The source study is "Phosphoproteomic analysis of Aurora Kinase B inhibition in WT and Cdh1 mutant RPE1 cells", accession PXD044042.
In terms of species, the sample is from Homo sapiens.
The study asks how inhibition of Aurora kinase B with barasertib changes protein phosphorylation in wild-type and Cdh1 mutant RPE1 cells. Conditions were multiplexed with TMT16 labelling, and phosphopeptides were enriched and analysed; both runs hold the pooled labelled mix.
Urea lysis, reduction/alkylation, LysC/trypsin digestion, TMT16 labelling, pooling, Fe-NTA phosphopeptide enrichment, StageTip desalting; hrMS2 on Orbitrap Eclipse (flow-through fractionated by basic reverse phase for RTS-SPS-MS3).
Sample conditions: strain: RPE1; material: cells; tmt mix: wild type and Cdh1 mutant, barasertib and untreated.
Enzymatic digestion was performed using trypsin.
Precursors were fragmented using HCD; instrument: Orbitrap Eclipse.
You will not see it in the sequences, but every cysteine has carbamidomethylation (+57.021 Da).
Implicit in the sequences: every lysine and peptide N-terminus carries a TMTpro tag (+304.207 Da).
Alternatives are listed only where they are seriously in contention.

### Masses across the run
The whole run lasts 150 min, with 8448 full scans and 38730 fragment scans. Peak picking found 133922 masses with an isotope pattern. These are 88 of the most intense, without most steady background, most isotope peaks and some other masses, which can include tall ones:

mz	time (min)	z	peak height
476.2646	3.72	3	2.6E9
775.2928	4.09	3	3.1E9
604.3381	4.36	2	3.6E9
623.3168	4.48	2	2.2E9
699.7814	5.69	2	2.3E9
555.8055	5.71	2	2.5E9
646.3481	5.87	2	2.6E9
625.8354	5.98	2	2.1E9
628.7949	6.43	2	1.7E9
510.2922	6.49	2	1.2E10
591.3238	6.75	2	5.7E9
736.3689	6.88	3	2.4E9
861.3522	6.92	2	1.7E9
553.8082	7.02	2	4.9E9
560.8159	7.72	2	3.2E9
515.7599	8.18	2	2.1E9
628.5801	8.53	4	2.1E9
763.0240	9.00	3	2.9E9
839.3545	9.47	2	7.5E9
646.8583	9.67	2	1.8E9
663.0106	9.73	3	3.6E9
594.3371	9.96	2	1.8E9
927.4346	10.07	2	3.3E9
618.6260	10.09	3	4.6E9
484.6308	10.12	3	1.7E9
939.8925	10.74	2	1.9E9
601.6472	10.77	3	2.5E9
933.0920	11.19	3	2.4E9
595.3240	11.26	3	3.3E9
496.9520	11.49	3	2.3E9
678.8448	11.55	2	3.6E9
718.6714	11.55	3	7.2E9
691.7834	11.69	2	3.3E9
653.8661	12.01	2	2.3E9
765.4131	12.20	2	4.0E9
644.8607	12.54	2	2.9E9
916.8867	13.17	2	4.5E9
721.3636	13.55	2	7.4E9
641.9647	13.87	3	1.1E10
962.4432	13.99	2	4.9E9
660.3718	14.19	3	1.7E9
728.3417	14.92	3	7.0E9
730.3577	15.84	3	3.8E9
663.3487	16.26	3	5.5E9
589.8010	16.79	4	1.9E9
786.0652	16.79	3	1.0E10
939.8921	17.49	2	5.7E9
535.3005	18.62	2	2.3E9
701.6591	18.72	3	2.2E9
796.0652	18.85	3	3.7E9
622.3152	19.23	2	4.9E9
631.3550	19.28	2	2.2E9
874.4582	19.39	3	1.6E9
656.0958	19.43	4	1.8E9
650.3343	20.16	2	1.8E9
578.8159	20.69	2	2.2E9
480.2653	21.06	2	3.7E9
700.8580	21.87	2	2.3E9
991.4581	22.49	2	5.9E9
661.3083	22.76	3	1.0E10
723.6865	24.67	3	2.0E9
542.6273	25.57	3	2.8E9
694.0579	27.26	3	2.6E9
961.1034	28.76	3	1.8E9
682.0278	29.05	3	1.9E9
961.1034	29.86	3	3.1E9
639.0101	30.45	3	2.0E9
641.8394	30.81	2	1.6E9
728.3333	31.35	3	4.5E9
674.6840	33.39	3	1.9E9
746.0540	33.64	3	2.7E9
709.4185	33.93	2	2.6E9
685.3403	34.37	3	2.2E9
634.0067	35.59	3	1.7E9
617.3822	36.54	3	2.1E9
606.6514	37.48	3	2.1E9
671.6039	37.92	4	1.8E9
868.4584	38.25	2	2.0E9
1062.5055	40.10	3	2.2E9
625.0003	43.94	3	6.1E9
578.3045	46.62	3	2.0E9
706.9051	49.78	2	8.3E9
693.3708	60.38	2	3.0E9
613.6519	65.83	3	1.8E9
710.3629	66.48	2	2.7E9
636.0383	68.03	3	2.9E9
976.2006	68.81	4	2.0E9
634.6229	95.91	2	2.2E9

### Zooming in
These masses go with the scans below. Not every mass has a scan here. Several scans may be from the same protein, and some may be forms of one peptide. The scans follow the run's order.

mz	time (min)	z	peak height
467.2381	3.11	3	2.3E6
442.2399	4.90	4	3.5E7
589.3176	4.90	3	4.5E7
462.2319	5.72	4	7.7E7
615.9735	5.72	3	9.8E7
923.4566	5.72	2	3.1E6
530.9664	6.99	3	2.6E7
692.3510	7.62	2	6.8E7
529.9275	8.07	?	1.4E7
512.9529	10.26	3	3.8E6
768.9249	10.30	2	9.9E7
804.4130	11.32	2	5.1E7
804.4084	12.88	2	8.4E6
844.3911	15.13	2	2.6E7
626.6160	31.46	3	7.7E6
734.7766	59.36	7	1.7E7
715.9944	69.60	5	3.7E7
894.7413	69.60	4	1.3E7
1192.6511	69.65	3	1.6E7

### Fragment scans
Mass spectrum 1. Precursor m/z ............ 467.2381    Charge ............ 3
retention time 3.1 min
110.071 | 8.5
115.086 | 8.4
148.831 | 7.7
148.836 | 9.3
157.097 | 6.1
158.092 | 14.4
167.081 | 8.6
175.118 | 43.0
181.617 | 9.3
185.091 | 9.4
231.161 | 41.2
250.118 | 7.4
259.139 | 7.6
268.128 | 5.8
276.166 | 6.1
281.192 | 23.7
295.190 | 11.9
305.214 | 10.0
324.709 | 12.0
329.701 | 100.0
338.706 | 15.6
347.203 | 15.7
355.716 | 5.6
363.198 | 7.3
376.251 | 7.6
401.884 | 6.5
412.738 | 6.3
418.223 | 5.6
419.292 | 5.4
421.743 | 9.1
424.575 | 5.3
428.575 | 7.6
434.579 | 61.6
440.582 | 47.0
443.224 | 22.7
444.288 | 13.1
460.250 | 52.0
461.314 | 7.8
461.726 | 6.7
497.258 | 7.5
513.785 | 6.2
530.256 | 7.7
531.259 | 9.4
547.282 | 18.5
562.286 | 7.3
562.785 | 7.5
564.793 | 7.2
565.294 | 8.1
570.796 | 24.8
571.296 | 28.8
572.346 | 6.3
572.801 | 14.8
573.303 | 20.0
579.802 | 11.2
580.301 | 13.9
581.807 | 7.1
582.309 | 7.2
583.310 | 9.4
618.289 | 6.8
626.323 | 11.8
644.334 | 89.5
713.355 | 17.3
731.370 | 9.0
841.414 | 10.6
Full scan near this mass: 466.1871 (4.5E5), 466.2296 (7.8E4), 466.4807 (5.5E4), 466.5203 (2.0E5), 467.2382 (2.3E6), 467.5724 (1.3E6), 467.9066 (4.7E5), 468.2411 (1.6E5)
Annotation:
175.118 → y1 +R
276.166 → y2 +T
363.198 → y3 +S
460.250 → y4 +P
547.282 → y5 +S
644.334 → y6 +P
461.314 → b1 +R
231.161 → b1^2+
295.190 → b2^2+ +Q
158.092 → y1-NH3
259.139 → y2-NH3
443.224 → y4-NH3
530.256 → y5-NH3
626.323 → y6-H2O
713.355 → y7-H3PO4
841.414 → y8-H3PO4
572.346 → b2-NH3
329.701 → b3-H3PO4^2+
421.743 → b5-H3PO4^2+
461.726 → b5-H2O^2+
513.785 → b7-H3PO4^2+
434.579 → prec-H3PO4^3+
157.097 → internal-PS-CO
167.081 → internal-PS-H2O
185.091 → internal-PS
305.214 → cleaved tag
Candidate: RQS(+79.97)PSPSTR
ID confidence: 99%

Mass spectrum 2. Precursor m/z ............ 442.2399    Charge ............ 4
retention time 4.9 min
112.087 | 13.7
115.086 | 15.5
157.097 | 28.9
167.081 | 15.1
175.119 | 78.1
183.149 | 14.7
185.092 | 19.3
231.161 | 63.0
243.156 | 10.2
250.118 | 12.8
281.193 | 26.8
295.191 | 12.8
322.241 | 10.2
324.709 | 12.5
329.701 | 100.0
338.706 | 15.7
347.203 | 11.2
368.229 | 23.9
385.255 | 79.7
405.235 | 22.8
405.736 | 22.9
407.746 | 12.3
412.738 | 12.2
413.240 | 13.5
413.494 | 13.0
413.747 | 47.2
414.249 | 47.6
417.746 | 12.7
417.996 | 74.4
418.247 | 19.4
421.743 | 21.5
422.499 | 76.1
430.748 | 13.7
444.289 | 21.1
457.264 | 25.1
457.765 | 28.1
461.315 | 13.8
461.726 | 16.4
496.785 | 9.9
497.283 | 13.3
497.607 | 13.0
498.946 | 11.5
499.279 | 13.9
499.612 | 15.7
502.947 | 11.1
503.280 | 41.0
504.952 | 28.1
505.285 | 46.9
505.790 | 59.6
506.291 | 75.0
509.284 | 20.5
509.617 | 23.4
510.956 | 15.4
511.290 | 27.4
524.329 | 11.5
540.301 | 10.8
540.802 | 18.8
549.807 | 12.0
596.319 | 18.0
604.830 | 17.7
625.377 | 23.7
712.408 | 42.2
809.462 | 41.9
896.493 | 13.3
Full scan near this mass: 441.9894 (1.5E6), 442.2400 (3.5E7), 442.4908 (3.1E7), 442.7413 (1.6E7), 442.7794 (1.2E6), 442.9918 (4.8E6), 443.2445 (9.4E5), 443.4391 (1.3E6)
Compared with scan 1, this peptide measures about 366.24 Da heavier. Shared peaks include scan 1's b1, b1^2+, b2^2+ and y1.
Annotation:
175.119 → y1 +R
385.255 → y3 +PI
413.747 → y7^2+
457.264 → y8^2+ +S
505.790 → y9^2+ +P
461.315 → b1 +R
231.161 → b1^2+
295.191 → b2^2+ +Q
368.229 → y3-NH3
524.329 → y4-NH3
625.377 → y5-NH3
712.408 → y6-NH3
809.462 → y7-NH3
405.235 → y7-NH3^2+
896.493 → y8-NH3
496.785 → y9-H2O^2+
540.301 → y10-H3PO4^2+
329.701 → b3-H3PO4^2+
421.743 → b5-H3PO4^2+
461.726 → b5-H2O^2+
417.746 → prec-H3PO4^4+
157.097 → internal-PS-CO
167.081 → internal-PS-H2O
185.092 → internal-PS
112.087 → R-NH3 immonium
405.736 → y7-NH3^2+ 13C
414.249 → y7^2+ 13C
457.765 → y8^2+ 13C
506.291 → y9^2+ 13C
Candidate: RQS(+79.97)PSPSTRPIR
ID confidence: 98%

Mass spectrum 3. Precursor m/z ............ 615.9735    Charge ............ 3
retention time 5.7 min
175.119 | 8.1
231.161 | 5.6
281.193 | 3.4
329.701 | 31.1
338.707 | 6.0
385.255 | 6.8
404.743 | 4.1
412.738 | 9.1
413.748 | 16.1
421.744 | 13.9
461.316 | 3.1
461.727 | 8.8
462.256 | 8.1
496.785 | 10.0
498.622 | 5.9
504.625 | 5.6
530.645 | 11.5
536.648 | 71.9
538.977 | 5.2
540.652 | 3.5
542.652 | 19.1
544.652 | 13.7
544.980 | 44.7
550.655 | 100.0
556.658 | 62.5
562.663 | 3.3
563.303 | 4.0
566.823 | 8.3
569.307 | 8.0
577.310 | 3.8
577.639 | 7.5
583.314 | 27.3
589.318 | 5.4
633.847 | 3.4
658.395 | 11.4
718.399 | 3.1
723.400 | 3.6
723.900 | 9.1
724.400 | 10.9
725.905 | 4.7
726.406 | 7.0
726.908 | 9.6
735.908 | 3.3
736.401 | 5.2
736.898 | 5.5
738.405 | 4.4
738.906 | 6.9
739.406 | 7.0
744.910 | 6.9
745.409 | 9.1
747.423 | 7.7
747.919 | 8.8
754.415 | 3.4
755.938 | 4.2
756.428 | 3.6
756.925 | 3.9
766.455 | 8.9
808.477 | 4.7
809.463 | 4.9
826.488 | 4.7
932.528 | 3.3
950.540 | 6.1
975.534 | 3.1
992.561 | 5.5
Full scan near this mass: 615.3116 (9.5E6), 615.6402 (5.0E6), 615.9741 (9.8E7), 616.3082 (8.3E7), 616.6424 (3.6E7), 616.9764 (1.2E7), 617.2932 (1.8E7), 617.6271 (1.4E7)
Relative to scan 2, this peptide measures about 79.97 Da heavier. The peaks in common include scan 2's b1, b1^2+, y1, y3 and y7^2+.
Annotation:
175.119 → y1 +R
385.255 → y3 +PI
826.488 → y7
413.748 → y7^2+
461.316 → b1 +R
231.161 → b1^2+
808.477 → y7-H2O
809.463 → y7-NH3
404.743 → y7-H2O^2+
992.561 → y9-H3PO4
496.785 → y9-H3PO4^2+
658.395 → b3-H3PO4
329.701 → b3-H3PO4^2+
461.727 → b5-H3PO4^2+
583.314 → prec-H3PO4^3+
Candidate: RQS(+79.97)PS(+79.97)PSTRPIR
ID confidence: 90%

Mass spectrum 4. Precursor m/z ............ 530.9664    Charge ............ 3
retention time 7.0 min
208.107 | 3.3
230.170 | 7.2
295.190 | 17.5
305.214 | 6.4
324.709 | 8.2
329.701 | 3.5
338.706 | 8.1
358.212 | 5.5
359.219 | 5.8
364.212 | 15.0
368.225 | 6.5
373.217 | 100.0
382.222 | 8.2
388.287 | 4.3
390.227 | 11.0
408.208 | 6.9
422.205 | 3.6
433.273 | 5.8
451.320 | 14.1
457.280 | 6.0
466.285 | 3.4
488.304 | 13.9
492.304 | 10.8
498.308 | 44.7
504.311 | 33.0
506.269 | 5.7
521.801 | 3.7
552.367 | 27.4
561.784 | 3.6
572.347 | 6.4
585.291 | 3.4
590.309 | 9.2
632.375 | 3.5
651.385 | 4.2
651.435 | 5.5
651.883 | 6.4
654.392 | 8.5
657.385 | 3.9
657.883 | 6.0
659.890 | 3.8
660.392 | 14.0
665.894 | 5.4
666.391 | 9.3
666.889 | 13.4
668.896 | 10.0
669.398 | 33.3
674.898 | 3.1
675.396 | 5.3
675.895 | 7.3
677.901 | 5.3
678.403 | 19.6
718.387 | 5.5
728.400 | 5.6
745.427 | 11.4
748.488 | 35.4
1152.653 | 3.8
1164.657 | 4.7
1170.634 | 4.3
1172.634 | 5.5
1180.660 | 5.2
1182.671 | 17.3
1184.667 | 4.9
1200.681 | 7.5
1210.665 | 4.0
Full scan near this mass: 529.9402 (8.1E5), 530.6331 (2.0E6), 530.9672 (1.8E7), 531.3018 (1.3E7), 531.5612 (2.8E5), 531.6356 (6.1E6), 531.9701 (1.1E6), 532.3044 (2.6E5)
Annotation:
451.320 → y1 +K
552.367 → y2 +T
651.435 → y3 +V
748.488 → y4 +P
433.273 → b1 +Q
295.190 → b2^2+ +R
338.706 → b3^2+ +S
422.205 → b4^2+ +S(+79.97)
572.347 → b2-NH3
329.701 → b3-H2O^2+
745.427 → b4-H3PO4
373.217 → b4-H3PO4^2+
521.801 → b7-H3PO4^2+
561.784 → b7-H2O^2+
498.308 → prec-H3PO4^3+
305.214 → cleaved tag
Candidate: QRSS(+79.97)PVTK
ID confidence: 90%
Lower-ranked matches: QRS(+79.97)SPVTK (10%)
Too few site-determining ions to place the modification firmly.

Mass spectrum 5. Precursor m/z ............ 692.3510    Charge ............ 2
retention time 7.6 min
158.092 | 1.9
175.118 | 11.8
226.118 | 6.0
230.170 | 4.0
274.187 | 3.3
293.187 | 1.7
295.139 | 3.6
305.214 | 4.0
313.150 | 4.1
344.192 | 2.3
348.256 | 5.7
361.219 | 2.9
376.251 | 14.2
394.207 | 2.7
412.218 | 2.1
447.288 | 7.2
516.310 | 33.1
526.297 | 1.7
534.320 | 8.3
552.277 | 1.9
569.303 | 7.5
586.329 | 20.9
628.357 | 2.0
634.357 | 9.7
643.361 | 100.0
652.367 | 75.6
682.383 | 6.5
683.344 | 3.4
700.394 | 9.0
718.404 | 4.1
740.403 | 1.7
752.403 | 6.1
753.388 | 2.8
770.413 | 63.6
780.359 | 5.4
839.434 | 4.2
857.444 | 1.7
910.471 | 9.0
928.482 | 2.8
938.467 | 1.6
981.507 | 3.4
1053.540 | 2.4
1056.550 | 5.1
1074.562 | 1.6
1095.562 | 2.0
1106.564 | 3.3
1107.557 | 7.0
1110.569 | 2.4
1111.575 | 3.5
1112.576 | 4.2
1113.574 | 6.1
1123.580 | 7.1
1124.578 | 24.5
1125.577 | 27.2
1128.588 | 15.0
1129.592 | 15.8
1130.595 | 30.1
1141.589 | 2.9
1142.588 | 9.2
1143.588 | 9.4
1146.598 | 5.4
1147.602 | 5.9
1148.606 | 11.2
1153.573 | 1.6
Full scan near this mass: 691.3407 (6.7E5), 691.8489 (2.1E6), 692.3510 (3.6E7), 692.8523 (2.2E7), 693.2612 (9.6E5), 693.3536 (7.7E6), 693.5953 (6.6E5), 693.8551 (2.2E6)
Annotation:
175.118 → y1 +R
274.187 → y2 +V
361.219 → y3 +S
586.329 → y5 +PQ
770.413 → y7 +PS
376.251 → b1 +A
447.288 → b2 +A
158.092 → y1-NH3
344.192 → y3-NH3
569.303 → y5-NH3
752.403 → y7-H2O
753.388 → y7-NH3
839.434 → y8-H3PO4
910.471 → y9-H3PO4
516.310 → b3-H3PO4
700.394 → b5-H3PO4
780.359 → b5-H2O
348.256 → a1
643.361 → prec-H3PO4^2+
683.344 → prec-H2O^2+
226.118 → internal-PQ
295.139 → internal-SPQ-H2O
313.150 → internal-SPQ
412.218 → internal-PQSV
305.214 → cleaved tag
Candidate: AAS(+79.97)PSPQSVR
ID confidence: 99%

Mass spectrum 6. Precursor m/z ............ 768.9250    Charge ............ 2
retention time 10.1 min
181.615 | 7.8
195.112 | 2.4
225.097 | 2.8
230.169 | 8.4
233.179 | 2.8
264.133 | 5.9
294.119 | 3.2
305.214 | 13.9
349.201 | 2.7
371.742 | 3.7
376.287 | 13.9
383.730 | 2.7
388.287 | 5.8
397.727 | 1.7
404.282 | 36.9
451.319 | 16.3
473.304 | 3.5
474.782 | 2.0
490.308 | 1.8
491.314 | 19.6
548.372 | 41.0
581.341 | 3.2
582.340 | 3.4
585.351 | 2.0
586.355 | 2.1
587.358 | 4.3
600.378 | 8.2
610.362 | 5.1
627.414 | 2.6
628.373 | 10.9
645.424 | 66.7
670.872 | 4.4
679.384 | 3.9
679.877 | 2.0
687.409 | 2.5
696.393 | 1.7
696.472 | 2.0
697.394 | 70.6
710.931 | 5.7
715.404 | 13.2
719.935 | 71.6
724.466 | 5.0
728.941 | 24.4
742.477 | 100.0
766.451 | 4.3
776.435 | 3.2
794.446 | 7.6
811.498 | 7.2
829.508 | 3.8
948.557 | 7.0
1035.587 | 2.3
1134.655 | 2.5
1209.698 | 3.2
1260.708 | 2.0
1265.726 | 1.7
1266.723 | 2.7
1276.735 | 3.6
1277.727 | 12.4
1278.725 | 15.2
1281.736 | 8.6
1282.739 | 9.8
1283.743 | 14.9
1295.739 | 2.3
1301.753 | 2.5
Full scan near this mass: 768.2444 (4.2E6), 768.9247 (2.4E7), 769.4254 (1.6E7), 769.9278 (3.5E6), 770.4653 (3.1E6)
Annotation:
451.319 → y1 +K
548.372 → y2 +P
645.424 → y3 +P
742.477 → y4 +P
371.742 → y4^2+
404.282 → b1 +V
491.314 → b2 +S
628.373 → b3 +H
627.414 → y3-H2O
724.466 → y4-H2O
811.498 → y5-H3PO4
948.557 → y6-H3PO4
474.782 → y6-H3PO4^2+
1035.587 → y7-H3PO4
473.304 → b2-H2O
610.362 → b3-H2O
697.394 → b4-H3PO4
349.201 → b4-H3PO4^2+
794.446 → b5-H3PO4
397.727 → b5-H3PO4^2+
376.287 → a1
600.378 → a3
719.935 → prec-H3PO4^2+
195.112 → internal-PP
225.097 → internal-SH
305.214 → cleaved tag
Candidate: VSHS(+79.97)PPPK
ID confidence: 99%

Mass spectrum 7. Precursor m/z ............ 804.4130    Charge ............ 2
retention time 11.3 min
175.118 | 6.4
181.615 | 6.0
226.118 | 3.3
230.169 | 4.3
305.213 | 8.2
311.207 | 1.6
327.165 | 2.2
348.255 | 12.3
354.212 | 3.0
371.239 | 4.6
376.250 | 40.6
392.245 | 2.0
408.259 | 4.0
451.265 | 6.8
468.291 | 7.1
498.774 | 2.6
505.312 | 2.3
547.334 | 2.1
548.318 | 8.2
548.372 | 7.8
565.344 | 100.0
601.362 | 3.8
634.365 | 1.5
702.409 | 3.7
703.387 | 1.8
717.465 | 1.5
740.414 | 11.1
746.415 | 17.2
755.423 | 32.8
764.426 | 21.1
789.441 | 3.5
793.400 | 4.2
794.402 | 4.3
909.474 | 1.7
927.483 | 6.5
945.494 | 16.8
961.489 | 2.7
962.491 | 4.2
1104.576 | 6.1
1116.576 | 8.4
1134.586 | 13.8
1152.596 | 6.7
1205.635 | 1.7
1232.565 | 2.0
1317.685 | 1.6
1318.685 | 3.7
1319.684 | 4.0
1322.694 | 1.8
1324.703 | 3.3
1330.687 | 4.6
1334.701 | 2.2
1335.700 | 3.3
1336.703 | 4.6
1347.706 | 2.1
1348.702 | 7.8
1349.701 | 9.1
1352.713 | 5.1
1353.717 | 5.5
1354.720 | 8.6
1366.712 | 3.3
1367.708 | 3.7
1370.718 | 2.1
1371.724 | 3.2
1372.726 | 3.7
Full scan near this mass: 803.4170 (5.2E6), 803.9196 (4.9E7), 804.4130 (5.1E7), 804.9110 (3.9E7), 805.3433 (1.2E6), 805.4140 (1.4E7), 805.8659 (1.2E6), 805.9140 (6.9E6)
Annotation:
175.118 → y1 +R
371.239 → y3 +PV
468.291 → y4 +P
565.344 → y5 +P
1232.565 → y11
376.250 → b1 +A
601.362 → b3 +PQ
702.409 → b4 +T
789.441 → b5 +S
354.212 → y3-NH3
451.265 → y4-NH3
548.318 → y5-NH3
634.365 → y6-H3PO4
909.474 → y9-H3PO4
1134.586 → y11-H3PO4
945.494 → b7-H3PO4
348.255 → a1
755.423 → prec-H3PO4^2+
226.118 → internal-PQ
327.165 → internal-PQT
305.213 → cleaved tag
Candidate: APQTSSS(+79.97)PPPVR
ID confidence: 85%
Lower-ranked matches: anything else (15%)

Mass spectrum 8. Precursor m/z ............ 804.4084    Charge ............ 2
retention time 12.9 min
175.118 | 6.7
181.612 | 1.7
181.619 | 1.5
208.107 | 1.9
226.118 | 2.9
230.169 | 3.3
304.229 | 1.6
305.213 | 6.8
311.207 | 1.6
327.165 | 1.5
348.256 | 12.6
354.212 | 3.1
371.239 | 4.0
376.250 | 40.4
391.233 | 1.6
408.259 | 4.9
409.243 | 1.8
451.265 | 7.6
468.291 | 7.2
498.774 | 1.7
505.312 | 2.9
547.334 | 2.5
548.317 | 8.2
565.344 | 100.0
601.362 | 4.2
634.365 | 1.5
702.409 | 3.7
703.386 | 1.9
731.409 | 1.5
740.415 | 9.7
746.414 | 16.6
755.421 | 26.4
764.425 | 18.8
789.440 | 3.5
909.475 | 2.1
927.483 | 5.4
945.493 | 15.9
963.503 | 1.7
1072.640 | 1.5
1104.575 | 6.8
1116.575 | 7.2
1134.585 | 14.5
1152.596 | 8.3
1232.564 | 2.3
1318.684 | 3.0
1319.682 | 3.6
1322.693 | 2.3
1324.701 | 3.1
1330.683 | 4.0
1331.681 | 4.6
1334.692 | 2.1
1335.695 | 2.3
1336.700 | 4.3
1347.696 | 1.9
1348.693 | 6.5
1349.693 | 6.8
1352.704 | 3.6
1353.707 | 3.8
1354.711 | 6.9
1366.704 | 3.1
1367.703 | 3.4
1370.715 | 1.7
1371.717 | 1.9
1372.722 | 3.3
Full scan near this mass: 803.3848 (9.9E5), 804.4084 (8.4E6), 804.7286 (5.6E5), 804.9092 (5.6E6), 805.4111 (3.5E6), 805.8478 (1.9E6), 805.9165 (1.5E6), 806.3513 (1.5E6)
Same precursor as scan 7, but 2 min later. Shared peaks include scan 7's b3, b4, b5, y1, y3, y4, y5 and y11.
Annotation:
175.118 → y1 +R
371.239 → y3 +PV
468.291 → y4 +P
565.344 → y5 +P
1232.564 → y11
376.250 → b1 +A
601.362 → b3 +PQ
702.409 → b4 +T
789.440 → b5 +S
354.212 → y3-NH3
451.265 → y4-NH3
548.317 → y5-NH3
634.365 → y6-H3PO4
909.475 → y9-H3PO4
1134.585 → y11-H3PO4
945.493 → b7-H3PO4
348.256 → a1
755.421 → prec-H3PO4^2+
226.118 → internal-PQ
327.165 → internal-PQT
391.233 → internal-PPPV
305.213 → cleaved tag
Candidate: APQTSSS(+79.97)PPPVR
ID confidence: 95%

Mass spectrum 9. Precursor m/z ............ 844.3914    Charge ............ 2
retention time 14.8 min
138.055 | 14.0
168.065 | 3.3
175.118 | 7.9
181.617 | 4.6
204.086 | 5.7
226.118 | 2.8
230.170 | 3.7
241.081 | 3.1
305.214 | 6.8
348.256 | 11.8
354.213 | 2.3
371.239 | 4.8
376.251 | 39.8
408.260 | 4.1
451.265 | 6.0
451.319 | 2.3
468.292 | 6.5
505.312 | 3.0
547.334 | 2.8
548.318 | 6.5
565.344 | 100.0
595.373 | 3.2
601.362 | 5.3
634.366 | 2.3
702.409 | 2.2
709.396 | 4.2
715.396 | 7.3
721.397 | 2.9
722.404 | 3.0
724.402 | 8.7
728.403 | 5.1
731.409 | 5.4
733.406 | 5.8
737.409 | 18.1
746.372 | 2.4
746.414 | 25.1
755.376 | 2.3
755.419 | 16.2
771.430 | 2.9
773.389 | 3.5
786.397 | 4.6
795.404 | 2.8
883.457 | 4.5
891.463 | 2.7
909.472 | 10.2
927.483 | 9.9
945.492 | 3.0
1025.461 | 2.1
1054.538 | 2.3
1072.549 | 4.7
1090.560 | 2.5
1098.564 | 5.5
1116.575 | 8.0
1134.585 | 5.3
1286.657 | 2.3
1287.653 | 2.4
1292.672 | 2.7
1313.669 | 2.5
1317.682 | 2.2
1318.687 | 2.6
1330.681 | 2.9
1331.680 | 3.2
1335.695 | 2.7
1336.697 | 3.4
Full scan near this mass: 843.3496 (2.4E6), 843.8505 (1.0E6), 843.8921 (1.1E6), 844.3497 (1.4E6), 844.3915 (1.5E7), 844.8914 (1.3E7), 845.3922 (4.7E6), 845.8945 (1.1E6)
Compared with scan 7, this peptide measures about 79.96 Da heavier. The peaks in common include that scan's b1, b3, b4, y1, y3, y4 and y5.
Annotation:
175.118 → y1 +R
371.239 → y3 +PV
468.292 → y4 +P
565.344 → y5 +P
376.251 → b1 +A
601.362 → b3 +PQ
702.409 → b4 +T
354.213 → y3-NH3
451.265 → y4-NH3
548.318 → y5-NH3
634.366 → y6-H3PO4
721.397 → y7-H3PO4
771.430 → b5-H3PO4
1025.461 → b7-H3PO4
348.256 → a1
795.404 → prec-H3PO4^2+
226.118 → internal-PQ
305.214 → cleaved tag
Candidate: APQTS(+79.97)SS(+79.97)PPPVR
ID confidence: 90%

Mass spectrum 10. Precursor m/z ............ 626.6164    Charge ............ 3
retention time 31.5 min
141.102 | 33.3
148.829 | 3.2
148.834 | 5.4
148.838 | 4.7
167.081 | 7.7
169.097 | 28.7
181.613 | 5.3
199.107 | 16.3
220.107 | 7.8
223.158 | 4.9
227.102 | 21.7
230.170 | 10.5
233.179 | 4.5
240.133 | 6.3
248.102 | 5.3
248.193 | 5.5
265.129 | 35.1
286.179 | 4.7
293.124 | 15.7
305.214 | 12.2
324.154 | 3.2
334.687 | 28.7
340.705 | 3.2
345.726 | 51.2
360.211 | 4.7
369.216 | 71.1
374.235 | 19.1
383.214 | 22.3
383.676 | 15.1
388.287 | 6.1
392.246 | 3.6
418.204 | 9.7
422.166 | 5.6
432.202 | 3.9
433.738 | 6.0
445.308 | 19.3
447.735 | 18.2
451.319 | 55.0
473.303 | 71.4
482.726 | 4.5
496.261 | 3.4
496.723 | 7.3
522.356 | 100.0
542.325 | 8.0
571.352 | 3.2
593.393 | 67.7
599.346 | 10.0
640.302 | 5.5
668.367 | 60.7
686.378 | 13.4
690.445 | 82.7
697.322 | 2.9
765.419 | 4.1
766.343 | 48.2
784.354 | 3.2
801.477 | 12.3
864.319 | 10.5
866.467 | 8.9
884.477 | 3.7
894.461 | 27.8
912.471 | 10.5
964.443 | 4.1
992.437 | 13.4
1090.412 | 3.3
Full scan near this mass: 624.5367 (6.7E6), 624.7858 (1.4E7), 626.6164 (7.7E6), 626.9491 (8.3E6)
Annotation:
451.319 → y1 +K
522.356 → y2 +A
593.393 → y3 +A
690.445 → y4 +P
345.726 → y4^2+
801.477 → y5-H2O
473.303 → b2-H3PO4
640.302 → b3-H3PO4
697.322 → b4-H3PO4
864.319 → b5-H3PO4
1090.412 → b7-H3PO4
240.133 → internal-PAA
324.154 → internal-PEP
305.214 → cleaved tag
Candidate: S(+79.97)VS(+79.97)GS(+79.97)PEPAAK
ID confidence: 85%
Lower-ranked matches: anything else (15%)

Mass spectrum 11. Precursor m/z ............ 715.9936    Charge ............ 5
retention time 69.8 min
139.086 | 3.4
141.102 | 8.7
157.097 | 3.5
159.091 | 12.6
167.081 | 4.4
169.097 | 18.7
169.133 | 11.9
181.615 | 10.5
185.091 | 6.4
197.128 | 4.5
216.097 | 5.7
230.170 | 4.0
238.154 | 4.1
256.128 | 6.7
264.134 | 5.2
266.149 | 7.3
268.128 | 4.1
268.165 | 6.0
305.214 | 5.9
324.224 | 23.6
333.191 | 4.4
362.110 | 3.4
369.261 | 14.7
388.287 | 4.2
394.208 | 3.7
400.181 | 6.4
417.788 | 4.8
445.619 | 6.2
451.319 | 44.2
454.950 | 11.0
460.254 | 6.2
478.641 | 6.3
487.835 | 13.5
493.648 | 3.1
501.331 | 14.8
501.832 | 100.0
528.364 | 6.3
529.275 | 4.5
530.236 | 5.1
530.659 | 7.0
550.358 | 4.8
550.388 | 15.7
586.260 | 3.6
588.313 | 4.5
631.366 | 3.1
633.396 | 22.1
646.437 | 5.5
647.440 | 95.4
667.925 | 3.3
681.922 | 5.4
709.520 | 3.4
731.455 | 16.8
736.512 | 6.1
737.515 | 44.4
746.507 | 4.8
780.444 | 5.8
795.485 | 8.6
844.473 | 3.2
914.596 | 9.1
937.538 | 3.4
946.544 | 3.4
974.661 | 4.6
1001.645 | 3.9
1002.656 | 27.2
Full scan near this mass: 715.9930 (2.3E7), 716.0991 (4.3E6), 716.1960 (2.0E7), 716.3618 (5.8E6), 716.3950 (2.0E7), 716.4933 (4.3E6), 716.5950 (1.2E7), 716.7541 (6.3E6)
Annotation:
451.319 → y1 +K
550.388 → y2 +V
647.440 → y3 +P
324.224 → y3^2+
746.507 → y4 +V
914.596 → y6 +PA
737.515 → b1 +K
369.261 → b1^2+
417.788 → b2^2+ +P
1002.656 → b4 +PA
501.832 → b4^2+
550.358 → b5^2+ +P
780.444 → b9^2+
844.473 → b10^2+ +Q
633.396 → b7-H3PO4^2+
681.922 → b8-H3PO4^2+
731.455 → b9-H3PO4^2+
795.485 → b10-H3PO4^2+
946.544 → b13-H3PO4^2+
709.520 → a1
974.661 → a4
141.102 → internal-PA-CO
157.097 → internal-SP-CO
167.081 → internal-SP-H2O
169.097 → internal-PA
169.133 → internal-PV-CO
185.091 → internal-SP
197.128 → internal-PV
216.097 → internal-QS
256.128 → internal-SPA
266.149 → internal-PPA
268.165 → internal-PAV
362.110 → internal-PPS(+79.97)
400.181 → internal-SQSP
460.254 → internal-PPAPP
586.260 → internal-PSTNW
159.091 → W immonium
305.214 → cleaved tag
Candidate: KPPAPPS(+79.97)PVQSQSPSTNWSPAVPVK
ID confidence: 99%

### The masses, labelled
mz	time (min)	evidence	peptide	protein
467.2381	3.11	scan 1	RQS(+79.97)PSPSTR	SRRM1
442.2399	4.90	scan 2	RQS(+79.97)PSPSTRPIR	SRRM1
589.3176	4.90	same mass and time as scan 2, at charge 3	RQS(+79.97)PSPSTRPIR	SRRM1
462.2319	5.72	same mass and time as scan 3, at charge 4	RQS(+79.97)PS(+79.97)PSTRPIR	SRRM1
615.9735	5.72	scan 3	RQS(+79.97)PS(+79.97)PSTRPIR	SRRM1
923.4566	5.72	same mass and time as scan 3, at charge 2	RQS(+79.97)PS(+79.97)PSTRPIR	SRRM1
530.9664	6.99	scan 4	QRSS(+79.97)PVTK (site uncertain)	SRRM1
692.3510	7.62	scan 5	AAS(+79.97)PSPQSVR	SRRM1
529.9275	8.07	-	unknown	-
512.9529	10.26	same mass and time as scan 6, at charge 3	VSHS(+79.97)PPPK	SRRM1
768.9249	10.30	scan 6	VSHS(+79.97)PPPK	SRRM1
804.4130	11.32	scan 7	APQTSSS(+79.97)PPPVR	SRRM1
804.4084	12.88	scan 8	APQTSSS(+79.97)PPPVR	SRRM1
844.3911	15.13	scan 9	APQTS(+79.97)SS(+79.97)PPPVR	SRRM1
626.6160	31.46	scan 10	S(+79.97)VS(+79.97)GS(+79.97)PEPAAK	SRRM1
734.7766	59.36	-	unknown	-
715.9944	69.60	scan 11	KPPAPPS(+79.97)PVQSQSPSTNWSPAVPVK	SRRM1
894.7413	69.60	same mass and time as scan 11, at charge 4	KPPAPPS(+79.97)PVQSQSPSTNWSPAVPVK	SRRM1
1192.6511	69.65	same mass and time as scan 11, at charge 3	KPPAPPS(+79.97)PVQSQSPSTNWSPAVPVK	SRRM1

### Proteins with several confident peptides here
- Scans 1, 2, 3, 4, 5, 6, 7, 8, 9, 10 and 11: 8 peptides of Serine/arginine repetitive matrix protein 1 (SRRM1, Q8IYB3). These scans cover residues 635-650, 690-701, 711-722, 736-745 and 752-787 of its 904 residues.